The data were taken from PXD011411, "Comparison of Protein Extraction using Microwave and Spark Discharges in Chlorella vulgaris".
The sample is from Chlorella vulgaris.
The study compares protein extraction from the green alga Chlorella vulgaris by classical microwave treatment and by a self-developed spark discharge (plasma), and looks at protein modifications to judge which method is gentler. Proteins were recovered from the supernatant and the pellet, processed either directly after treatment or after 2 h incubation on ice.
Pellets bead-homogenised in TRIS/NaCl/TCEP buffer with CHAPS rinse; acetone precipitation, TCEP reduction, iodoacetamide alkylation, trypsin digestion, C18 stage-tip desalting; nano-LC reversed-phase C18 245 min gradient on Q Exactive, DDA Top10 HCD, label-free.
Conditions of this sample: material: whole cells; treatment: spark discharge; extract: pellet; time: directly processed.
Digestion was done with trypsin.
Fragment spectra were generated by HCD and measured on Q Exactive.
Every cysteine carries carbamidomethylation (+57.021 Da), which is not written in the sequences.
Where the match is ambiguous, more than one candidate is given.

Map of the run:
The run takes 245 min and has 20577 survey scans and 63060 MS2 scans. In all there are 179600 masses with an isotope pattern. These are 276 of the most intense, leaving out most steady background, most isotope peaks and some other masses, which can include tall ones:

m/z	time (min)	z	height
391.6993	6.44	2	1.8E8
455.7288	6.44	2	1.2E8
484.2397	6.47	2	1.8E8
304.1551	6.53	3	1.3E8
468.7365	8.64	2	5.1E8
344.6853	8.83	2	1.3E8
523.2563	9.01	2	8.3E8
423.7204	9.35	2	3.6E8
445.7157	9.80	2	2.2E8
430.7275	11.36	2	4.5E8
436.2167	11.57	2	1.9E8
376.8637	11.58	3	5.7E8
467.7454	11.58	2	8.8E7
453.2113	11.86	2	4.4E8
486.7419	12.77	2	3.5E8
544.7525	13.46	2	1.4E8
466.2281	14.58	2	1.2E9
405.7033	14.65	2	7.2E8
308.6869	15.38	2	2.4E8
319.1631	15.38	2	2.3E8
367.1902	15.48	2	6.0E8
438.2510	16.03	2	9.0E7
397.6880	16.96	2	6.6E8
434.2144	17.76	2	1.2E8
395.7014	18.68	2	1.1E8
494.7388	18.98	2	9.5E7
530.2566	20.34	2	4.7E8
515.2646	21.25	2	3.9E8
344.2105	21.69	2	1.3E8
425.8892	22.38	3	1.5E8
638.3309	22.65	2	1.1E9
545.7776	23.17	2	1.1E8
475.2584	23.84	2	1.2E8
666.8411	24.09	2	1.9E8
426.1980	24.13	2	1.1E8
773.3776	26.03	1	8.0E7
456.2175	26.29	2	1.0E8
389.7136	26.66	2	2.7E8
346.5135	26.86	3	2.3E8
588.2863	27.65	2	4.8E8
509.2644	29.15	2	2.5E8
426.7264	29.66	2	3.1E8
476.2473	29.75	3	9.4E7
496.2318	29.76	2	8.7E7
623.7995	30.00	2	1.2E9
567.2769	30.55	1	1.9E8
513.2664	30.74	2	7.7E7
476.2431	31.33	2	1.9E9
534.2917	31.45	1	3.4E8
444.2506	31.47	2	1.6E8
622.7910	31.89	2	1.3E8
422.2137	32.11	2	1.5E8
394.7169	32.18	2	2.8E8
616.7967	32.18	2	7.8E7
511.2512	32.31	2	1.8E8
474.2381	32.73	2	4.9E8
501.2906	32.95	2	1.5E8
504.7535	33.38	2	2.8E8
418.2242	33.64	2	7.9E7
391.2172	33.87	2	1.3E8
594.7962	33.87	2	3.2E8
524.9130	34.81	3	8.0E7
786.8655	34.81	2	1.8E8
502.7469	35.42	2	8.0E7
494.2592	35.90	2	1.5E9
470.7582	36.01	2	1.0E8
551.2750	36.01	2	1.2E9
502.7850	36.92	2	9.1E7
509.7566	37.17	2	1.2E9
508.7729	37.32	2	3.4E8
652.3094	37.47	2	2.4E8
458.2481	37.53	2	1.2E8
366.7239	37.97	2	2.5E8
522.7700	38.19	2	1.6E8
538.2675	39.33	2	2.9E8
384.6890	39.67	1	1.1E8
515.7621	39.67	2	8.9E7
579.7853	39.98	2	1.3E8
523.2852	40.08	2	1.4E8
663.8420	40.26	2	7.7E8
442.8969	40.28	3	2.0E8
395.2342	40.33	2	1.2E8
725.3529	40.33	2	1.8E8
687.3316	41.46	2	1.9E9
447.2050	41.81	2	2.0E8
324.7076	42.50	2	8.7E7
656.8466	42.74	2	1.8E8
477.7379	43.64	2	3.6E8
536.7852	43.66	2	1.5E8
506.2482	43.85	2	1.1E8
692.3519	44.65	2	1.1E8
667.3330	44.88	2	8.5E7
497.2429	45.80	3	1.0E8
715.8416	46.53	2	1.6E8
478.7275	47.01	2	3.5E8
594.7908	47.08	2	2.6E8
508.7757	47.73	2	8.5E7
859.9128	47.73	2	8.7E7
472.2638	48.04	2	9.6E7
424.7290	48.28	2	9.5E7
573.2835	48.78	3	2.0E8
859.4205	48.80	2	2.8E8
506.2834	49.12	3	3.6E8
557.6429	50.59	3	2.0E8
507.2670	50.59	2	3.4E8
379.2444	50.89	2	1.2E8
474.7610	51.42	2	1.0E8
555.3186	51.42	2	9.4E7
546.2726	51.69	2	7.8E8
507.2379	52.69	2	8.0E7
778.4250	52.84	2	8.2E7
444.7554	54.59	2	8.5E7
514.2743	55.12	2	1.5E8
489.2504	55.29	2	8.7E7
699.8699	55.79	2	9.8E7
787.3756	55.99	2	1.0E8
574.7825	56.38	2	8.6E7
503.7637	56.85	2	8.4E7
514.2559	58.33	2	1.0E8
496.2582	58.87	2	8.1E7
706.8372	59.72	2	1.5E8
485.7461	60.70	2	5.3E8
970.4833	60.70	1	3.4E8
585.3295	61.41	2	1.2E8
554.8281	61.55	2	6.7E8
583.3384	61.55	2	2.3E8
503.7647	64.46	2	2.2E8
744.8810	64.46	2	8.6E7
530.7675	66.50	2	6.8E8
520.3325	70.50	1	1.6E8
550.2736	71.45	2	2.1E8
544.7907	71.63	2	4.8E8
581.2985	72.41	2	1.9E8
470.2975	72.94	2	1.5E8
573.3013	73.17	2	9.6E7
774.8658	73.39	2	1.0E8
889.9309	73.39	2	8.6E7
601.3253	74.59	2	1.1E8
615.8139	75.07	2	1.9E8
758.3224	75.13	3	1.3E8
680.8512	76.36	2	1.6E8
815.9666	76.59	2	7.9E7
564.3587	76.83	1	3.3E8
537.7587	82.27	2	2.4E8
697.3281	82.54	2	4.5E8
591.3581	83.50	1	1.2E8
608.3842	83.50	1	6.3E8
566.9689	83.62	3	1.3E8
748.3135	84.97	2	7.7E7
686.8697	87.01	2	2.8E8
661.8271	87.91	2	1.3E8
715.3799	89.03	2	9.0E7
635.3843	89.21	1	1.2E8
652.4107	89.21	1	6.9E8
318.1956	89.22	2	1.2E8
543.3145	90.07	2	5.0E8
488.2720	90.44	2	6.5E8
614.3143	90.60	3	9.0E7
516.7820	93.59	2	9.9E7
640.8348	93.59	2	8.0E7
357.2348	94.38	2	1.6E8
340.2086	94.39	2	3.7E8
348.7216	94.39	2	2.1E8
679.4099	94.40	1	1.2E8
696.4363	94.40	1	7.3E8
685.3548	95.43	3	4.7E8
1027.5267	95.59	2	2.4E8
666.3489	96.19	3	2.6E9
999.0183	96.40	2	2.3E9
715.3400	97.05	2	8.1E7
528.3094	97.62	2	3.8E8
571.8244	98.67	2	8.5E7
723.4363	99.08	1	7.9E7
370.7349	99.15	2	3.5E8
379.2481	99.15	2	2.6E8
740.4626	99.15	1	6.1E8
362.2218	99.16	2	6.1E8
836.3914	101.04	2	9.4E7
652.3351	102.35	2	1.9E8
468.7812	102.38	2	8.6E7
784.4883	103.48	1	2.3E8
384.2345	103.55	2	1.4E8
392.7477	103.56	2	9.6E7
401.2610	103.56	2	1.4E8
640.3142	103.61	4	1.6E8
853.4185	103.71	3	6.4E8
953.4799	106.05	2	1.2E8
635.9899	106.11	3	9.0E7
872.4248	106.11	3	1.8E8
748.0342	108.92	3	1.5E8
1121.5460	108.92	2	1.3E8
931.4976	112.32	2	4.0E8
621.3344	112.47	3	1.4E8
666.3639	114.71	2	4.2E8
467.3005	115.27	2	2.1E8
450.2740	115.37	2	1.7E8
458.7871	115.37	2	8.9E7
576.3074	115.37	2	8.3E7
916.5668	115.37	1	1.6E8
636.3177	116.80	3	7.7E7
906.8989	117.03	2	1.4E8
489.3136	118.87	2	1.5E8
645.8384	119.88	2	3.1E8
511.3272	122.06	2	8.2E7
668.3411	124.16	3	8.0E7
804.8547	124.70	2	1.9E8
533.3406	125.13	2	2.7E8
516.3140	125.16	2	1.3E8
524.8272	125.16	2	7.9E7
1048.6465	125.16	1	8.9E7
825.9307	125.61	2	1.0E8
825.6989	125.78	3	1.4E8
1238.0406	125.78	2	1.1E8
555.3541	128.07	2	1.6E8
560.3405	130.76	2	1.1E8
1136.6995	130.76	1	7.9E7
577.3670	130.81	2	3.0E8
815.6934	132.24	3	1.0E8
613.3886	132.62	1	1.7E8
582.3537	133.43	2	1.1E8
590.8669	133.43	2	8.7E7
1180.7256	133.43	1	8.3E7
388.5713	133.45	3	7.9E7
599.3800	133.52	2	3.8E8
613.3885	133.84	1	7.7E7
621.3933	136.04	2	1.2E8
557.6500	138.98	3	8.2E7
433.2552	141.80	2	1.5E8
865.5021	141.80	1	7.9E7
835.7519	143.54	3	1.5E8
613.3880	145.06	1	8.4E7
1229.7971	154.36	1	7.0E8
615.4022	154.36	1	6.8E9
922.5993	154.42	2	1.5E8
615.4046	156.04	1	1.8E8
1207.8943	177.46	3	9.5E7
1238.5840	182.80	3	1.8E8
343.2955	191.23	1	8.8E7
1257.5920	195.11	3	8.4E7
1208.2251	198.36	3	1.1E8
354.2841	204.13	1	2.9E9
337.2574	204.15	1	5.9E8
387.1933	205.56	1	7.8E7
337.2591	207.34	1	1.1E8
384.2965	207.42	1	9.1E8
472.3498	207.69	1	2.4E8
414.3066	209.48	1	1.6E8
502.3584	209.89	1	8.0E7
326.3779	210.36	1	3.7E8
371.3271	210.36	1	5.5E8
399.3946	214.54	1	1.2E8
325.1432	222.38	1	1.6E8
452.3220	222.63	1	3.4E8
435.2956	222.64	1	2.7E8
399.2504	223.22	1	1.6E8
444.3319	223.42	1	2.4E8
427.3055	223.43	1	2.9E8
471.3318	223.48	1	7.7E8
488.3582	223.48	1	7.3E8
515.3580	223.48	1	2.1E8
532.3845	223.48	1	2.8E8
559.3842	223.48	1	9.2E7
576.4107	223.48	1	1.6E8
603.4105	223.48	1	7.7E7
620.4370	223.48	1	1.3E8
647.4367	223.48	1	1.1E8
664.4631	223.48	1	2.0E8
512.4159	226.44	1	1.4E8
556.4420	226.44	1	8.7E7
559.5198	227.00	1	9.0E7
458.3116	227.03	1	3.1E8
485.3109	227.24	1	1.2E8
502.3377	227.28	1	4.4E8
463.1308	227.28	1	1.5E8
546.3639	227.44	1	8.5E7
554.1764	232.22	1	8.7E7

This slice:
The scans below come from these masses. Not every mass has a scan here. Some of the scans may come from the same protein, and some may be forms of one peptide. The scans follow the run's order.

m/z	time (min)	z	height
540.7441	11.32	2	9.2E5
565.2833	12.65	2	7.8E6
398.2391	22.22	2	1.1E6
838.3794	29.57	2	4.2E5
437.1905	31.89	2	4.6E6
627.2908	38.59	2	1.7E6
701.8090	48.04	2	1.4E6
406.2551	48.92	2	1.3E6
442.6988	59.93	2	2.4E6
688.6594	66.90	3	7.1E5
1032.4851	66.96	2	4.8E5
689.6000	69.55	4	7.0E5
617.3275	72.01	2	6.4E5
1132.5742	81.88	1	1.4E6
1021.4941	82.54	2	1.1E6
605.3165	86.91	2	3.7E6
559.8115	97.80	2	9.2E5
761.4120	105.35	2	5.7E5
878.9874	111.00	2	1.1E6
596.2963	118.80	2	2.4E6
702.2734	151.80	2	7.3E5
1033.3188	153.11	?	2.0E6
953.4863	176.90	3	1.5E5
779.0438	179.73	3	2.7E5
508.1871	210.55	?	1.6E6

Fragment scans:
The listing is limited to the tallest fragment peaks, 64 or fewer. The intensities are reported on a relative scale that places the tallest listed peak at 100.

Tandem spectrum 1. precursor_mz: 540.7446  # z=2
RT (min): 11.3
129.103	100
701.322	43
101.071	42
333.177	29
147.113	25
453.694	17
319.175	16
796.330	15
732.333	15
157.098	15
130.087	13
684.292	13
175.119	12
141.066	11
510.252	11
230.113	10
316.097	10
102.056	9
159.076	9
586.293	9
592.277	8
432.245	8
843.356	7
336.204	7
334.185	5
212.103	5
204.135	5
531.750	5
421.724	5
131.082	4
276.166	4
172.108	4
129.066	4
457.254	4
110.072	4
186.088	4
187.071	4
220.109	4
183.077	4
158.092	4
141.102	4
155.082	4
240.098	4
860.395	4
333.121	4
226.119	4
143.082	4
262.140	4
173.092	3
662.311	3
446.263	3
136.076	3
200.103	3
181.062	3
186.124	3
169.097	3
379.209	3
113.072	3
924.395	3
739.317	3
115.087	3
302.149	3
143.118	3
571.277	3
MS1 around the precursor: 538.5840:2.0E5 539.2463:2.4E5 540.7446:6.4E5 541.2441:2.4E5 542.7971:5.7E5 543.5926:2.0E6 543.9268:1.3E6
Possible identities:
1. GVQGM[Oxidation]CVGEK (prob. 98%)
Explained peaks: 129.103: a2 | 101.071: imm(Q) | 333.177: y3 | 147.113: y1 | 453.694: y8-H2O(2+) | 796.330: y7 | 732.333: y7-CH4SO | 157.098: b2 | 130.087: y1-NH3 | 102.056: imm(E) | 592.277: y5 | 432.245: y4 | 860.395: y8-CH4SO | 333.121: int. QGM[Oxidation] | 924.395: y8 | 739.317: y6

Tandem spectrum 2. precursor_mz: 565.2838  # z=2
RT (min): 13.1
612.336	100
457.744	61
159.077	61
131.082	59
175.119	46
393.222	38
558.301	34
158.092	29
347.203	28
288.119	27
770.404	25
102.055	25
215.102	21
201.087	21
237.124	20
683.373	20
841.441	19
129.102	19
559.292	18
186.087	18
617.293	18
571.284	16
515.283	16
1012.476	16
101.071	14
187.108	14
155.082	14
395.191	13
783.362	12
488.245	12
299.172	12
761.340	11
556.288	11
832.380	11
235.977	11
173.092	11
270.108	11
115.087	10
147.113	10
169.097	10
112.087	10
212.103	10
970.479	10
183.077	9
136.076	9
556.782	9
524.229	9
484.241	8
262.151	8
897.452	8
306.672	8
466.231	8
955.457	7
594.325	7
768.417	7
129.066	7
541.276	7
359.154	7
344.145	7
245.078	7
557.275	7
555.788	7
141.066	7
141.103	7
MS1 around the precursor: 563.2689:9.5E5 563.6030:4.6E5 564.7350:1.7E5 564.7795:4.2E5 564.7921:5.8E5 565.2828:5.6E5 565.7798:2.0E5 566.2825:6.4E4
Possible identities:
1. SAEASAPPAEAK selected as M+1 (prob. 99%)
Explained peaks: 612.336: y6 | 159.077: b2 | 131.082: a2 | 288.119: b3 | 770.404: y8 | 102.055: imm(E) | 683.373: y7 | 841.441: y9 | 129.102: y1-H2O | 515.283: y5 | 395.191: int. PPAE | 270.108: b3-H2O | 147.113: y1 | 970.479: y10 | 306.672: y6(2+) | 466.231: int. PPAEA | 594.325: y6-H2O | 359.154: b4 | 141.066: b2-H2O

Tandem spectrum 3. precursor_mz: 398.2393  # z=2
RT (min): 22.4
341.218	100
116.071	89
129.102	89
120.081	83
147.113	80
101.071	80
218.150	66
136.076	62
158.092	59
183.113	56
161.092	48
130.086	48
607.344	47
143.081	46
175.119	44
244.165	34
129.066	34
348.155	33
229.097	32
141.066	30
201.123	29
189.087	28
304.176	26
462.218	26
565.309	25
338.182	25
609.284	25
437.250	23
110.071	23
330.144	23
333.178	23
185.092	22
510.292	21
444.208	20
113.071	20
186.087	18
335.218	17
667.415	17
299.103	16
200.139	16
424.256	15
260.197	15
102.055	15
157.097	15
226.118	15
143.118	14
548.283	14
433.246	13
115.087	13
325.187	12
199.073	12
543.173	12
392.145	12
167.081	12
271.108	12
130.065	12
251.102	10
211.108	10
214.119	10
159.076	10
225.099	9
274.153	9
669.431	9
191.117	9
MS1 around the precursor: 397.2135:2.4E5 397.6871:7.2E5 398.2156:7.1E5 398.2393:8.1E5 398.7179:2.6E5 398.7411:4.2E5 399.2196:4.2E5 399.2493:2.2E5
Possible identities:
1. GAGGVIPPK (prob. 99%)
Explained peaks: 341.218: y3 | 129.102: y1-H2O | 147.113: y1 | 101.071: a2 | 158.092: a3 | 130.086: y1-NH3 | 244.165: y2 | 129.066: b2 | 437.250: b6-H2O | 186.087: b3 | 667.415: y7 | 214.119: int. GGV | 225.099: b4-H2O

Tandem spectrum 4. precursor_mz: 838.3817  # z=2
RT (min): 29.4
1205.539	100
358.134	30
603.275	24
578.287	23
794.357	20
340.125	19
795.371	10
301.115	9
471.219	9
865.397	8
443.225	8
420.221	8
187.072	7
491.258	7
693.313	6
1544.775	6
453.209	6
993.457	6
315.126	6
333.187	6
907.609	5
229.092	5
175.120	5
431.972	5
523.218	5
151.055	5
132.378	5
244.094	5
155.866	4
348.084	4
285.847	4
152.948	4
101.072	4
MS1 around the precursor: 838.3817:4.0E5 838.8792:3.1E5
Possible identities:
1. IGGGGEPDQATDSASASR (prob. 99%)
Explained peaks: 1205.539: y12 | 603.275: y12(2+) | 578.287: y6 | 794.357: y8 | 301.115: int. GGGE | 471.219: b6 | 865.397: y9 | 443.225: a6 | 420.221: y4 | 187.072: int. GE | 491.258: y5 | 693.313: y7 | 453.209: b6-H2O | 993.457: y10 | 333.187: y3 | 229.092: int. GGGG | 175.120: y1 | 244.094: int. DQ | 101.072: imm(Q)

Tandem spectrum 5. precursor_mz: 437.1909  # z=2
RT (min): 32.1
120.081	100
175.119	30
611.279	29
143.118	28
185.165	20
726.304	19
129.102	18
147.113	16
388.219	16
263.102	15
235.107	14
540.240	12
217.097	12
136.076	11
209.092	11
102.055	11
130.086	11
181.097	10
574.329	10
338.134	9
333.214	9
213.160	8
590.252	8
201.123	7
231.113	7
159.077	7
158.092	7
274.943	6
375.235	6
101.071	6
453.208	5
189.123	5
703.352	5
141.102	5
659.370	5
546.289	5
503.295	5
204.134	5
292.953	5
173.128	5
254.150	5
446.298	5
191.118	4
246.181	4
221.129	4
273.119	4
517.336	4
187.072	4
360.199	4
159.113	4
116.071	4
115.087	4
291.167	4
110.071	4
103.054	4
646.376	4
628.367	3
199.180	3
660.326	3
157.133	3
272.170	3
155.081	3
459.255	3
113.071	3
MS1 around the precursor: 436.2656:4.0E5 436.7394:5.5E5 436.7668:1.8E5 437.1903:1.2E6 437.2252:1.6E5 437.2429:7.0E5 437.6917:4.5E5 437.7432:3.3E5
Possible identities:
1. FDASYDR (prob. 99%)
Explained peaks: 120.081: imm(F) | 175.119: y1 | 611.279: y5 | 726.304: y6 | 263.102: b2 | 235.107: a2 | 540.240: y4 | 136.076: imm(Y) | 159.077: int. AS | 158.092: y1-NH3 | 453.208: y3 | 273.119: y2-NH3 | 187.072: int. DA

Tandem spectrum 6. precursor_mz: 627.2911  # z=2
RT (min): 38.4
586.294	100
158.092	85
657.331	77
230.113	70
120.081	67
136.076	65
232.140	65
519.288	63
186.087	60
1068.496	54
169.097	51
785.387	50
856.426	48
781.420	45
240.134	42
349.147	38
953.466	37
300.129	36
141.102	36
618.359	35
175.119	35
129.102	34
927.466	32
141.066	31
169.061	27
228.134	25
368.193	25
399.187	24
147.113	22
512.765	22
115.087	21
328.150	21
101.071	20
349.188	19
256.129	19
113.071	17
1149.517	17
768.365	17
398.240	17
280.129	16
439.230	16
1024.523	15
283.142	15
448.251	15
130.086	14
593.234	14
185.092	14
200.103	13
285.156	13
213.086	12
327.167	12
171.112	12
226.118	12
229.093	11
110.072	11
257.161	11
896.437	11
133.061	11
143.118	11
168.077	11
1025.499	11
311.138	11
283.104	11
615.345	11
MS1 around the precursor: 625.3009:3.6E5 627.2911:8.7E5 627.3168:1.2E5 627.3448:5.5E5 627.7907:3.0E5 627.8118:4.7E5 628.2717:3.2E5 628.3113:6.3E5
Possible identities:
1. NADGDYVAVSSR (prob. 99%)
Explained peaks: 158.092: a2 | 136.076: imm(Y) | 519.288: y5 | 186.087: b2 | 1068.496: y10 | 781.420: y7 | 953.466: y9 | 618.359: y6 | 175.119: y1 | 169.061: b2-NH3 | 448.251: y4 | 168.077: b2-H2O | 283.104: b3-H2O

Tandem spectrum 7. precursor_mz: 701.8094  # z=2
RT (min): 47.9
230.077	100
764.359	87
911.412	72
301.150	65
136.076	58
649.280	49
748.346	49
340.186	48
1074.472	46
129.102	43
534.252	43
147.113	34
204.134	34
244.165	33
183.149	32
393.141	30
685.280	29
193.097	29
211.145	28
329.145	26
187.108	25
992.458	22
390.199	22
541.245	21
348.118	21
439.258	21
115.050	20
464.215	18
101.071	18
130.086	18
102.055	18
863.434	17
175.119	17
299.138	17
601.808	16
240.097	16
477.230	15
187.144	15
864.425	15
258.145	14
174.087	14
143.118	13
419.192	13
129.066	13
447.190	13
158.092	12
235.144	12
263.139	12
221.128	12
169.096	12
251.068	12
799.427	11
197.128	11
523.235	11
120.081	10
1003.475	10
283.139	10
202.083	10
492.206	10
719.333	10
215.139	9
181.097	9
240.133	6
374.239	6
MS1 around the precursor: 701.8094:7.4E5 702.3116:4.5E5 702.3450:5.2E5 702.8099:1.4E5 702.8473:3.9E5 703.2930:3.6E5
Possible identities:
1. GGDVYYVDGSGEGK (prob. 99%)
Explained peaks: 230.077: b3 | 911.412: y9 | 301.150: a4 | 136.076: imm(Y) | 649.280: y7 | 748.346: y8 | 1074.472: y10 | 129.102: y1-H2O | 534.252: y6 | 147.113: y1 | 204.134: y2 | 329.145: b4 | 187.108: y2-NH3 | 390.199: y4 | 115.050: b2 | 464.215: a5 | 130.086: y1-NH3 | 102.055: imm(E) | 477.230: y5 | 235.144: int. VY-CO | 263.139: int. VY | 202.083: a3 | 492.206: b5

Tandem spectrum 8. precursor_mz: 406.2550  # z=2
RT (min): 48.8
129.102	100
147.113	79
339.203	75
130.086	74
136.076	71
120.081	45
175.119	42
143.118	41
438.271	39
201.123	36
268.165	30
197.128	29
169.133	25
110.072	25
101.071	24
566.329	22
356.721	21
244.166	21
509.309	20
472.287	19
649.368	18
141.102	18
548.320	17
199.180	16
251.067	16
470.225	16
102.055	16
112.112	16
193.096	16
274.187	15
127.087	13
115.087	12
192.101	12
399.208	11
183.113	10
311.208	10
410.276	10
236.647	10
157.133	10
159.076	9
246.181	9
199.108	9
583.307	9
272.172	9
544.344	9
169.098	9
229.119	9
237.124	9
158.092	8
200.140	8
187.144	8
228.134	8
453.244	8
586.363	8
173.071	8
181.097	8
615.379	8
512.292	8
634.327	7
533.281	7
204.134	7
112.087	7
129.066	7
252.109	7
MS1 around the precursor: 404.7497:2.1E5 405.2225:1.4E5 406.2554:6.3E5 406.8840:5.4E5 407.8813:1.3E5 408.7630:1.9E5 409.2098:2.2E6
Possible identities:
1. [Delta:H(2)C(2)]-LGAGQVIK (prob. 85%)
2. something else (prob. 15%)
Explained peaks: 129.102: y1-H2O | 147.113: y1 | 130.086: y1-NH3 | 268.165: b3 | 197.128: b2 | 169.133: a2 | 101.071: imm(Q) | 244.166: y4(2+) | 112.112: a1 | 544.344: y5 | 453.244: b5 | 615.379: y6

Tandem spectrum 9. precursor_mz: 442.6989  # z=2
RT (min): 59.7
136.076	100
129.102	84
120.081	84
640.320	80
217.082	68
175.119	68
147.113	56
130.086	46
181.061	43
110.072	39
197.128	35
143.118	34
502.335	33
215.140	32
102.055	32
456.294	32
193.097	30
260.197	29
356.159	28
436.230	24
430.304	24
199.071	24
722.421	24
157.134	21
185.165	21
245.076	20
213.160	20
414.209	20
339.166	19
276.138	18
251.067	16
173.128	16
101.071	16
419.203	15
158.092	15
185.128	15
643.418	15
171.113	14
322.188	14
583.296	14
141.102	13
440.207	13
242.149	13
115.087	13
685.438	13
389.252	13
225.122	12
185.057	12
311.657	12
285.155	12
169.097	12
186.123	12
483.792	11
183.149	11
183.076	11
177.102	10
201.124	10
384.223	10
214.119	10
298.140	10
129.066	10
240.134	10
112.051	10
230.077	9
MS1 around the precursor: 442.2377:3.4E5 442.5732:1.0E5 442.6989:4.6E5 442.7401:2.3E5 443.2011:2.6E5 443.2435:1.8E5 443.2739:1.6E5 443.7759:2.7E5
Possible identities:
1. DEGFNFR (prob. 98%)
Explained peaks: 120.081: imm(F) | 640.320: y5 | 217.082: a2 | 175.119: y1 | 102.055: imm(E) | 436.230: y3 | 245.076: b2 | 419.203: y3-NH3 | 158.092: y1-NH3 | 322.188: y2 | 583.296: y4

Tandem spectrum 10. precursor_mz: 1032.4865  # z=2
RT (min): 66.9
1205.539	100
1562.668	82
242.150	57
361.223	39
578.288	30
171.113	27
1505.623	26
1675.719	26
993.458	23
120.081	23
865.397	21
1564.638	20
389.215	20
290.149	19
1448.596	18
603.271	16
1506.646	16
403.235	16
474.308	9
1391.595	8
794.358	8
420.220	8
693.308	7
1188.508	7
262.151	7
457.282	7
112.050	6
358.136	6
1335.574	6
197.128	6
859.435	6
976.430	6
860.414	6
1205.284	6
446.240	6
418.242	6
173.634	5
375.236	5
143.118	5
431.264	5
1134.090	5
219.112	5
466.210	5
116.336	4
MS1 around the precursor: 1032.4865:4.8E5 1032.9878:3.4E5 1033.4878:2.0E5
Against scan 4, the neutral mass is about 388.21 Da heavier. Shared peaks include that scan's y4, y6, y7, y8, y9, y10, y12 and y12(2+). Moved by the same mass: that scan's b6 to 859.435 (b10 here).
Possible identities:
1. VAAFIGGGGEPDQATDSASASR (prob. 99%)
Explained peaks: 1205.539: y12 | 1562.668: y17 | 242.150: b3 | 361.223: a4 | 578.288: y6 | 171.113: b2 | 1505.623: y16 | 1675.719: y18 | 993.458: y10 | 120.081: imm(F) | 865.397: y9 | 389.215: b4 | 290.149: int. AAF | 1448.596: y15 | 603.271: y12(2+) | 403.235: int. AAFI | 1391.595: y14 | 794.358: y8 | 420.220: y4 | 693.308: y7 | 1188.508: y12-NH3 | 262.151: y2 | 859.435: b10 | 976.430: y10-NH3 | 143.118: a2 | 219.112: int. AF

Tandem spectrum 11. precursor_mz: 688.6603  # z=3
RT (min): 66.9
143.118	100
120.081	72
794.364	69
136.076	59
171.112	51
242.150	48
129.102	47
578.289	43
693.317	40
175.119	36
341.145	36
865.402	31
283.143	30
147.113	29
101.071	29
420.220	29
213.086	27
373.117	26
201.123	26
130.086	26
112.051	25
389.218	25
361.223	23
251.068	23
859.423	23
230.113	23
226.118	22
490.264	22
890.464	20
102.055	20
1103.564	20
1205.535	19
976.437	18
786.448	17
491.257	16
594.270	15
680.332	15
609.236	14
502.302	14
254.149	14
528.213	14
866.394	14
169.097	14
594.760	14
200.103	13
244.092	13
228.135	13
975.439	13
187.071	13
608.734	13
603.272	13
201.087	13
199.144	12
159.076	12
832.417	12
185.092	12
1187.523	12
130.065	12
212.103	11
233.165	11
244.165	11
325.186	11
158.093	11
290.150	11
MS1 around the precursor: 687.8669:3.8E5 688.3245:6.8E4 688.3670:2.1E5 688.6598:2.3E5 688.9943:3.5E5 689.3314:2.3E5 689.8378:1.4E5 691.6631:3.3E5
The same neutral mass as scan 10, in a different charge state and at about the same time. Recurring here: that scan's b10, y4, y6, y7, y8, y9, y12 and y12(2+).
Possible identities:
1. VAAFIGGGGEPDQATDSASASR (prob. 99%)
Explained peaks: 143.118: a2 | 120.081: imm(F) | 794.364: y8 | 171.112: b2 | 242.150: b3 | 578.289: y6 | 693.317: y7 | 175.119: y1 | 341.145: int. PDQ | 865.402: y9 | 101.071: imm(Q) | 420.220: y4 | 213.086: int. PD | 389.218: b4 | 361.223: a4 | 859.423: b10 | 230.113: int. ASA | 102.055: imm(E) | 1205.535: y12 | 976.437: y10-NH3 | 491.257: y5 | 594.270: y12-H2O(2+) | 502.302: b5 | 594.760: y12-NH3(2+) | 200.103: int. QA | 244.092: int. DQ | 228.135: int. IGG | 975.439: y10-H2O | 187.071: int. GE | 603.272: y12(2+) | 159.076: int. SA | 185.092: int. PD-CO | 1187.523: y12-H2O | 212.103: int. ASA-H2O | 158.093: y1-NH3 | 290.150: int. AAF

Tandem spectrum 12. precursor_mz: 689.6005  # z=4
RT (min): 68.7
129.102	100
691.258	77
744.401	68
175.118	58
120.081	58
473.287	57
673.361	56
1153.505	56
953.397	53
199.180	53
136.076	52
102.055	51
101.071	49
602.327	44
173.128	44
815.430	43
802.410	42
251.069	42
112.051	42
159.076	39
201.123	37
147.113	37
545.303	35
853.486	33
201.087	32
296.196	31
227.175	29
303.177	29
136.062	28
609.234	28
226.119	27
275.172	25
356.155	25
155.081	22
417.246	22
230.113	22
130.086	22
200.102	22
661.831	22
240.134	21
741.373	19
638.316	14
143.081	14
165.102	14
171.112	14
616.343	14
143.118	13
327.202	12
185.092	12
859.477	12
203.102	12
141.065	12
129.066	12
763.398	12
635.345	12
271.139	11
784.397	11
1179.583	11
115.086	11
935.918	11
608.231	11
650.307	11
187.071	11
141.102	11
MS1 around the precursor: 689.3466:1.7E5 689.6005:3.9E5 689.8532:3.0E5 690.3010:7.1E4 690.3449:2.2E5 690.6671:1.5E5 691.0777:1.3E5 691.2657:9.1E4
Possible identities: unknown

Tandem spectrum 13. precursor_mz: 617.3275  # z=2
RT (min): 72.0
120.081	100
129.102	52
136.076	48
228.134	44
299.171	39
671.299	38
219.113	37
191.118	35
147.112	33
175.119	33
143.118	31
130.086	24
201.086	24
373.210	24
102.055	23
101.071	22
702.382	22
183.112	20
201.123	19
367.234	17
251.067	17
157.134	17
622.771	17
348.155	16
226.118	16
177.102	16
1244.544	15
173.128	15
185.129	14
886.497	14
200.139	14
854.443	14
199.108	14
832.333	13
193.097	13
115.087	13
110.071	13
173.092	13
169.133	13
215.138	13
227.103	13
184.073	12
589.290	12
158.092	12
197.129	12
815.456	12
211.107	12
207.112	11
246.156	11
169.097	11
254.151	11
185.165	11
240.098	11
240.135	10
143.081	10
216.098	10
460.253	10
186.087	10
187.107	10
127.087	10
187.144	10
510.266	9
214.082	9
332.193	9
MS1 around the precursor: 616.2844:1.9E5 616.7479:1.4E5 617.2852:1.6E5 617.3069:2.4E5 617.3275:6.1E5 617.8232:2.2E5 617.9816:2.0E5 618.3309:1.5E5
Possible identities:
1. FAEALLEQNAK (prob. 99%)
Explained peaks: 120.081: imm(F) | 129.102: y1-H2O | 219.113: b2 | 191.118: a2 | 147.112: y1 | 130.086: y1-NH3 | 102.055: imm(E) | 101.071: imm(Q) | 702.382: y6 | 201.123: y2-NH3 | 348.155: b3 | 886.497: y8 | 200.139: y2-H2O | 589.290: y5 | 815.456: y7 | 460.253: y4 | 332.193: y3

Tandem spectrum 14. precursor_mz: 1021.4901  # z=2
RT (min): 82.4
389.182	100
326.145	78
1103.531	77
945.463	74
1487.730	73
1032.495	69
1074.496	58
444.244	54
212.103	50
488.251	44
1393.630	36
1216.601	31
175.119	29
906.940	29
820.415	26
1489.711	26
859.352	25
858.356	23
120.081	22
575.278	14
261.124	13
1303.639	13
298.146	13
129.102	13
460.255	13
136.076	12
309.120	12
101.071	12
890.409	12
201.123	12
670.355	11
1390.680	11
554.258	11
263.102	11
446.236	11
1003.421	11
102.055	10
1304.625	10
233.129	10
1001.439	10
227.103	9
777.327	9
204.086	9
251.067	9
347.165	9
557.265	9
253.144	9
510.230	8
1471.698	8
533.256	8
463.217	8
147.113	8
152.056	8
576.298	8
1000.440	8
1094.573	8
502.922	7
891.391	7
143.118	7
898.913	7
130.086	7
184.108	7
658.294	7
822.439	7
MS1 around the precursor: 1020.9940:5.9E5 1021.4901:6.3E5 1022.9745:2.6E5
Possible identities:
1. DLPNNPSSIASPTTAEVGDR selected as M+1 (prob. 85%)
2. something else (prob. 15%)
Explained peaks: 326.145: int. PNN | 1103.531: y11 | 945.463: y9 | 1487.730: y15 | 1032.495: y10 | 175.119: y1 | 906.940: y18(2+) | 575.278: y5 | 1303.639: y13 | 201.123: a2 | 1390.680: y14 | 554.258: b5 | 446.236: y4 | 102.055: imm(E) | 347.165: y3 | 557.265: y5-H2O | 510.230: int. PNNPS

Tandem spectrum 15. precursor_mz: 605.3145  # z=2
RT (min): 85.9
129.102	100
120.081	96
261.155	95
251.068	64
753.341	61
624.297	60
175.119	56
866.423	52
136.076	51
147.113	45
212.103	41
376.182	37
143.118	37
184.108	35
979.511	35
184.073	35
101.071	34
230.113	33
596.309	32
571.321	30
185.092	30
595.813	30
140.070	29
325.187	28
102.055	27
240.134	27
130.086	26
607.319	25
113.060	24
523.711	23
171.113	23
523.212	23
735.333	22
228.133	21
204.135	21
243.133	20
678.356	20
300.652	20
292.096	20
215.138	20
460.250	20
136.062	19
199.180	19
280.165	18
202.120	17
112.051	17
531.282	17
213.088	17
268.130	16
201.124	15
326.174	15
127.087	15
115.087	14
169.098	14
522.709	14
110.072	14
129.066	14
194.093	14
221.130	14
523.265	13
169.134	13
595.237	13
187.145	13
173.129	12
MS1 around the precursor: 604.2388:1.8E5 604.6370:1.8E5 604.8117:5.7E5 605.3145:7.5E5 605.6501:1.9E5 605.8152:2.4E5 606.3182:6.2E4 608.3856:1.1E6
Possible identities:
1. QTLLETFDGGK selected as M+1 (prob. 99%)
Explained peaks: 129.102: y1-H2O | 120.081: imm(F) | 261.155: y3 | 753.341: y7 | 624.297: y6 | 866.423: y8 | 147.113: y1 | 212.103: b2-H2O | 376.182: y4 | 979.511: y9 | 101.071: a1 | 230.113: b2 | 325.187: b3-H2O | 102.055: imm(E) | 130.086: y1-NH3 | 735.333: y7-H2O | 204.135: y2 | 243.133: int. LE | 215.138: int. TL | 202.120: a2 | 213.088: b2-NH3 | 326.174: b3-NH3 | 187.145: int. TL-CO

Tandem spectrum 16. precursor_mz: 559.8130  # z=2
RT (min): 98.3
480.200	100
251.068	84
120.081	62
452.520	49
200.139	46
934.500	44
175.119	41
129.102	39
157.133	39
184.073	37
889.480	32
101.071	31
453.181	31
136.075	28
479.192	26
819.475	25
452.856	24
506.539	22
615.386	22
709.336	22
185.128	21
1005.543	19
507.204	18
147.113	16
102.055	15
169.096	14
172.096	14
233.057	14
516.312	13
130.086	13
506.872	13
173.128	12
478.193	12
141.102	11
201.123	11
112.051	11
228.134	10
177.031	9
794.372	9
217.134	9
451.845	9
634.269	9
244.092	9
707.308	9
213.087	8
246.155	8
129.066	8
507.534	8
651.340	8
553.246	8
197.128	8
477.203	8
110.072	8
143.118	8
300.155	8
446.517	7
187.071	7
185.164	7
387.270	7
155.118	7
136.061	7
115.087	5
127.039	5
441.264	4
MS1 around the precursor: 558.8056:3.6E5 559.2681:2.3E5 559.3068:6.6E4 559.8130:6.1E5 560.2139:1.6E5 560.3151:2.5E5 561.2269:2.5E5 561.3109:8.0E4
Possible identities:
1. LADGFVELVR (prob. 95%)
Explained peaks: 120.081: imm(F) | 934.500: y8 | 175.119: y1 | 157.133: a2 | 819.475: y7 | 615.386: y5 | 185.128: b2 | 1005.543: y9 | 102.055: imm(E) | 516.312: y4 | 244.092: int. ADG | 300.155: b3 | 387.270: y3

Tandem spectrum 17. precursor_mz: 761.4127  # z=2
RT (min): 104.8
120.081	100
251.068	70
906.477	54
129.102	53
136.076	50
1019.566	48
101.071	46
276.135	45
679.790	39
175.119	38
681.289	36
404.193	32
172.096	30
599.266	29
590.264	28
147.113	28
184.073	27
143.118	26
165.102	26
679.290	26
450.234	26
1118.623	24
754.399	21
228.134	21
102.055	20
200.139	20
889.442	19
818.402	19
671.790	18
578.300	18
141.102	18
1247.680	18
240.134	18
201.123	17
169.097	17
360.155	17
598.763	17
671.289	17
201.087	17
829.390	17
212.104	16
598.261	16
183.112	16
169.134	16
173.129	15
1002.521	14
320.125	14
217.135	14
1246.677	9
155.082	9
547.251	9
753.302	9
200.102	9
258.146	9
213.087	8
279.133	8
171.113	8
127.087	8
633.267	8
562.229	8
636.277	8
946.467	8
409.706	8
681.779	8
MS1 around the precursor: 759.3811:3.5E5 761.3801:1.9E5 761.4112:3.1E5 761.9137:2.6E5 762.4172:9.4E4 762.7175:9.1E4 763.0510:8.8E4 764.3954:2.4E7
Possible identities:
1. FQQVISQLFQQR (prob. 99%)
Explained peaks: 120.081: imm(F) | 906.477: y7 | 1019.566: y8 | 101.071: imm(Q) | 276.135: b2 | 175.119: y1 | 404.193: b3 | 1118.623: y9 | 889.442: y7-NH3 | 578.300: y4 | 1002.521: y8-NH3 | 1246.677: y10

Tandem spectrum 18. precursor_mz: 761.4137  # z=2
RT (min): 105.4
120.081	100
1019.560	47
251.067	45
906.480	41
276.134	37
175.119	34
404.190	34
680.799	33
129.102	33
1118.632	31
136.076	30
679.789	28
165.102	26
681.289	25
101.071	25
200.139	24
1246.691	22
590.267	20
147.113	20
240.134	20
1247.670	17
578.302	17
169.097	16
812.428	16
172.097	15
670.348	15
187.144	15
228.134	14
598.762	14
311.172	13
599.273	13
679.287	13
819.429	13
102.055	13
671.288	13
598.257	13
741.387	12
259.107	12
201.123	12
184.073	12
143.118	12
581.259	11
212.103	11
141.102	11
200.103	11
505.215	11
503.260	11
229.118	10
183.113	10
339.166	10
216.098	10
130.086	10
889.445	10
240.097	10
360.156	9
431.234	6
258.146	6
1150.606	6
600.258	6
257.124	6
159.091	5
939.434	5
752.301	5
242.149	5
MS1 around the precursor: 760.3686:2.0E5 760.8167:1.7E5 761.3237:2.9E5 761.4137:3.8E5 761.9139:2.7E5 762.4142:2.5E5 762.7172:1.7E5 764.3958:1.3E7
The same precursor as scan 17. Shared peaks include scan 17's b2, b3, y1, y4, y7, y8, y9 and y10.
Possible identities:
1. FQQVISQLFQQR (prob. 99%)
Explained peaks: 120.081: imm(F) | 1019.560: y8 | 906.480: y7 | 276.134: b2 | 175.119: y1 | 404.190: b3 | 1118.632: y9 | 101.071: imm(Q) | 1246.691: y10 | 578.302: y4 | 259.107: b2-NH3 | 503.260: b4 | 889.445: y7-NH3 | 431.234: y3

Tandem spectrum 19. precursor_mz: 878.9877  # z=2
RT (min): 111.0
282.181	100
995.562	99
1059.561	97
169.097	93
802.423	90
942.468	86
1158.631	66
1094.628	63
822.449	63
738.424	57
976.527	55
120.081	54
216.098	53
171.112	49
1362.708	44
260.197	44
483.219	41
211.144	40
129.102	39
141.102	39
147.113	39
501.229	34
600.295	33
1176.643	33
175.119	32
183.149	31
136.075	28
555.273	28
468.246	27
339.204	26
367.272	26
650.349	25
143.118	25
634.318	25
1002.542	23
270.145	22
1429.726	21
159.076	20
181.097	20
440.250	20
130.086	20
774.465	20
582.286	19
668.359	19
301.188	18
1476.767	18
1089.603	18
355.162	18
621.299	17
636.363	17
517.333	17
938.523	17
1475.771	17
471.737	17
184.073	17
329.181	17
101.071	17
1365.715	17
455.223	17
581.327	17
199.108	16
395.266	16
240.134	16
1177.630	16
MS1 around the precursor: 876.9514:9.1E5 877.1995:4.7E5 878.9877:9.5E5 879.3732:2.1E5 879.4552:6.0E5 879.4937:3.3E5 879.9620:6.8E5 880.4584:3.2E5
Possible identities:
1. IPALGESISDGTVSAVLK (prob. 99%)
Explained peaks: 282.181: b3 | 1158.631: y12-H2O | 822.449: y17(2+) | 976.527: y10 | 1362.708: y14 | 260.197: y2 | 211.144: b2 | 129.102: y1-H2O | 147.113: y1 | 1176.643: y12 | 183.149: a2 | 555.273: int. PALGES | 468.246: int. PALGE | 339.204: int. PALG | 367.272: a4 | 650.349: b7-H2O | 130.086: y1-NH3 | 774.465: y8 | 668.359: b7 | 1089.603: y11 | 517.333: y5 | 581.327: b6 | 395.266: b4
Looks chimeric with: TGGLGDVVGSLPIAM[Oxidation]AQR (2+), giving 159.076: b2 | 175.119: y1 | 216.098: b3 | 329.181: b4 | 501.229: b6 | 600.295: b7 | 802.423: y7 | 1002.542: y9 | 1059.561: y10

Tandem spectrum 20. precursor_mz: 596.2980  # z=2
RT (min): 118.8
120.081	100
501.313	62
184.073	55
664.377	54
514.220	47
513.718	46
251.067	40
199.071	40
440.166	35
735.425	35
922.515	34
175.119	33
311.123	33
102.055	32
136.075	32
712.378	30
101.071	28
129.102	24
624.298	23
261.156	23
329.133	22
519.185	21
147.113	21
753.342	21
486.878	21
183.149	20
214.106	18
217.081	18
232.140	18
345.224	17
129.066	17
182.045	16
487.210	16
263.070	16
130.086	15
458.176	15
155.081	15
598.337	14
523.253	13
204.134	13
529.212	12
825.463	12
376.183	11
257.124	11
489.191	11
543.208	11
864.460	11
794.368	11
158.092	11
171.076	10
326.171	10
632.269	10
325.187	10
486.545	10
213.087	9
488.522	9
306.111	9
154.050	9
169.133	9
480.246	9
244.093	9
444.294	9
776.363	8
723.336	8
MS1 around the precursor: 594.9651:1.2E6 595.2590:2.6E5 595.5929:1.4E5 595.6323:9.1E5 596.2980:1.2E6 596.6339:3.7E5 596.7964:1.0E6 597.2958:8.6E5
Possible identities:
1. [Gln->pyro-Glu]-QTLLETFDGGK (prob. 99%)
Explained peaks: 120.081: imm(F) | 102.055: imm(E) | 101.071: imm(Q) | 129.102: y1-H2O | 624.298: y6 | 261.156: y3 | 147.113: y1 | 753.342: y7 | 130.086: y1-NH3 | 523.253: y5 | 204.134: y2 | 376.183: y4 | 326.171: b3 | 213.087: b2
Looks chimeric with: DM[Oxidation]QQLQTPLNFYLR (3+), giving 175.119: y1 | 263.070: b2 | 519.185: b4 | 598.337: y4 | 632.269: b5 | 712.378: y5 | 825.463: y6 | 922.515: y7

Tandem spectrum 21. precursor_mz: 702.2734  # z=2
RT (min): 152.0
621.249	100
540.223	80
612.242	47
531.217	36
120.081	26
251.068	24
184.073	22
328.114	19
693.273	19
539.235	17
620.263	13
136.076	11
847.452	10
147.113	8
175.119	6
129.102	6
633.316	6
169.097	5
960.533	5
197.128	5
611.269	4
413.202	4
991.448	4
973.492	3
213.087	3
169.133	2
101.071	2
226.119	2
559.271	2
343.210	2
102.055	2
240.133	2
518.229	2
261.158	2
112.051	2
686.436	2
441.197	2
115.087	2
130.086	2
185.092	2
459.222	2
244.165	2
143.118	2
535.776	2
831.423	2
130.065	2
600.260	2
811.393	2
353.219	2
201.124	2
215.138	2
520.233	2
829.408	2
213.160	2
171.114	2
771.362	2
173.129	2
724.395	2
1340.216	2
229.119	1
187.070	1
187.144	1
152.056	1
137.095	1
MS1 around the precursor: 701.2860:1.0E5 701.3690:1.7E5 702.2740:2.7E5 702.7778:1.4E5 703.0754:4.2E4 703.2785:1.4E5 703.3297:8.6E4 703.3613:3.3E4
Possible identities: no reliable match

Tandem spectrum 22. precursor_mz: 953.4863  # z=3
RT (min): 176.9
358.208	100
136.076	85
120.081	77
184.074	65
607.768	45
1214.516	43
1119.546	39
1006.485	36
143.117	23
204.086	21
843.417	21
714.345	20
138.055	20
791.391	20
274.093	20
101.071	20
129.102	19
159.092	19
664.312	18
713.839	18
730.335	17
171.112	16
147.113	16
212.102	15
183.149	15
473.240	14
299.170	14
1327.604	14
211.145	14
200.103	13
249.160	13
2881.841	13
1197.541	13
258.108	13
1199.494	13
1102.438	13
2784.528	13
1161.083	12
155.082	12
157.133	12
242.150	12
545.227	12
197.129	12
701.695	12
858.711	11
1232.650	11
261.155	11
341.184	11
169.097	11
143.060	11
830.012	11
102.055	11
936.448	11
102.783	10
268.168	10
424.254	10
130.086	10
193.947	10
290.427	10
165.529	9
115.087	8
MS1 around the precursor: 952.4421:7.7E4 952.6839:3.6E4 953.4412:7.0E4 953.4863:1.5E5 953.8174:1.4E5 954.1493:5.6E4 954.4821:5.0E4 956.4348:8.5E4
Possible identities:
1. LGGPVDDDM[Oxidation]ANLIVAQLLYLDAADPNK selected as M+1 (prob. 98%)
Explained peaks: 358.208: y3 | 136.076: imm(Y) | 1214.516: b12 | 1006.485: y9 | 143.117: a2 | 843.417: y8 | 101.071: imm(Q) | 129.102: y1-H2O | 730.335: y7 | 171.112: b2 | 147.113: y1 | 212.102: int. GGP | 473.240: y4 | 299.170: int. ANL | 1327.604: b13 | 258.108: int. DAA | 1232.650: y11 | 261.155: y2 | 341.184: y3-NH3 | 424.254: b5 | 130.086: y1-NH3

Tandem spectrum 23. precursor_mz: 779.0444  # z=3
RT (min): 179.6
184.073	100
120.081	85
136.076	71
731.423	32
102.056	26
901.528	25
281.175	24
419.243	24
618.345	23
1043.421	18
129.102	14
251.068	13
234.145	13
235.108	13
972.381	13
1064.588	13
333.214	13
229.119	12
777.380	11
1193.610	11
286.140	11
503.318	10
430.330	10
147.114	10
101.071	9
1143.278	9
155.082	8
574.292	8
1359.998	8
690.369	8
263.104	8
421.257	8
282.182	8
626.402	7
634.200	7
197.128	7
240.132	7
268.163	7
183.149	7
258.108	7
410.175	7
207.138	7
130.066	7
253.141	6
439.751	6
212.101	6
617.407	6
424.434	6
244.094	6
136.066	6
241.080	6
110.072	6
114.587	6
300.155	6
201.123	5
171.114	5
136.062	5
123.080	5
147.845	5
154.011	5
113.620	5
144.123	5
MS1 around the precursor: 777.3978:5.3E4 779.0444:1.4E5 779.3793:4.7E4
Possible identities:
1. DFFM[Oxidation]SAQEAVEYGLIDAVVSK (prob. 99%)
Explained peaks: 120.081: imm(F) | 136.076: imm(Y) | 731.423: y7 | 102.056: imm(E) | 901.528: y9 | 618.345: y6 | 1043.421: b9 | 129.102: y1-H2O | 234.145: y2 | 235.108: a2 | 972.381: b8 | 1064.588: y10 | 333.214: y3 | 229.119: int. VE | 286.140: int. DAV | 503.318: y5 | 147.114: y1 | 101.071: imm(Q) | 263.104: b2 | 258.108: int. QE | 410.175: b3 | 300.155: int. EAV | 201.123: int. VE-CO | 171.114: int. AV

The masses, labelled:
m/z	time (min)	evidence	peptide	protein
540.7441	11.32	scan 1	GVQGM[Oxidation]CVGEK	peptidylprolyl isomerase (A0A9D4TJ55)
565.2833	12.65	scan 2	SAEASAPPAEAK selected as M+1	Lipoyl-binding domain-containing protein (A0A9D4TQD3)
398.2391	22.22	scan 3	GAGGVIPPK	peptidylprolyl isomerase (A0A9D4TJ55)
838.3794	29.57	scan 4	IGGGGEPDQATDSASASR	Uncharacterized protein (A0A9D4TG56)
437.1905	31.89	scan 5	FDASYDR	peptidylprolyl isomerase (A0A9D4TJ55)
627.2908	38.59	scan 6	NADGDYVAVSSR	Photosystem II stability/assembly factor (A0A9D4TS86)
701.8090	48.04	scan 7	GGDVYYVDGSGEGK	Photosystem II stability/assembly factor (A0A9D4TS86)
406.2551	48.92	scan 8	[Delta:H(2)C(2)]-LGAGQVIK	peptidylprolyl isomerase (A0A9D4TJ55)
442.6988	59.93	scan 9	DEGFNFR	Photosystem II stability/assembly factor (A0A9D4TS86)
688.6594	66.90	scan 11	VAAFIGGGGEPDQATDSASASR	Uncharacterized protein (A0A9D4TG56)
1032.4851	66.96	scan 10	VAAFIGGGGEPDQATDSASASR	Uncharacterized protein (A0A9D4TG56)
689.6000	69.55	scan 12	unassigned	-
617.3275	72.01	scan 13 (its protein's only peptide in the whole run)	FAEALLEQNAK	Uncharacterized protein (A0A9D4YZR8) (rests on one peptide)
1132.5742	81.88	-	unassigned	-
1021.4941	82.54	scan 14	DLPNNPSSIASPTTAEVGDR selected as M+1	Uncharacterized protein (A0A9D4TG56)
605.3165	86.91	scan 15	QTLLETFDGGK selected as M+1	Photosystem II stability/assembly factor (A0A9D4TS86)
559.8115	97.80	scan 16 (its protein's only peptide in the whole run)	LADGFVELVR	Uncharacterized protein (A0A9D4TWK7) (rests on one peptide)
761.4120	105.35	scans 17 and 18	FQQVISQLFQQR	ATP-dependent Clp protease proteolytic subunit (A0A9D4TFV6)
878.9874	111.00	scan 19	IPALGESISDGTVSAVLK	Lipoyl-binding domain-containing protein (A0A9D4TQD3)
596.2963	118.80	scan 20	[Gln->pyro-Glu]-QTLLETFDGGK	Photosystem II stability/assembly factor (A0A9D4TS86)
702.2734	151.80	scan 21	unassigned	-
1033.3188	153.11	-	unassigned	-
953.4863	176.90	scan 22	LGGPVDDDM[Oxidation]ANLIVAQLLYLDAADPNK selected as M+1	ATP-dependent Clp protease proteolytic subunit (A0A9D4TFV6)
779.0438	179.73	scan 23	DFFM[Oxidation]SAQEAVEYGLIDAVVSK	ATP-dependent Clp protease proteolytic subunit (A0A9D4TFV6)
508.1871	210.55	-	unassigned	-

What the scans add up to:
- Scans 1, 3, 5 and 8: 4 peptides of peptidylprolyl isomerase (D9Q98_006958, A0A9D4TJ55). These scans cover residues 59-65, 73-80, 85-94 and 109-117 of its 133 residues.
- Scans 2 and 19: 2 peptides of Lipoyl-binding domain-containing protein (D9Q98_010563, A0A9D4TQD3). These scans cover residues 48-65 and 134-145 of its 289 residues.
- Scans 4, 10, 11 and 14: 3 peptides of Uncharacterized protein (D9Q98_008183, A0A9D4TG56). These scans cover residues 22-43 and 173-192 of its 210 residues.
- Scans 6, 7, 9, 15 and 20: 4 peptides of Photosystem II stability/assembly factor (D9Q98_003934, A0A9D4TS86). These scans cover residues 110-120, 132-138, 248-259 and 301-314 of its 397 residues.
- Scans 17, 18, 22 and 23: 3 peptides of ATP-dependent Clp protease proteolytic subunit (D9Q98_010021, A0A9D4TFV6). These scans cover residues 75-86, 90-116 and 230-250 of its 256 residues.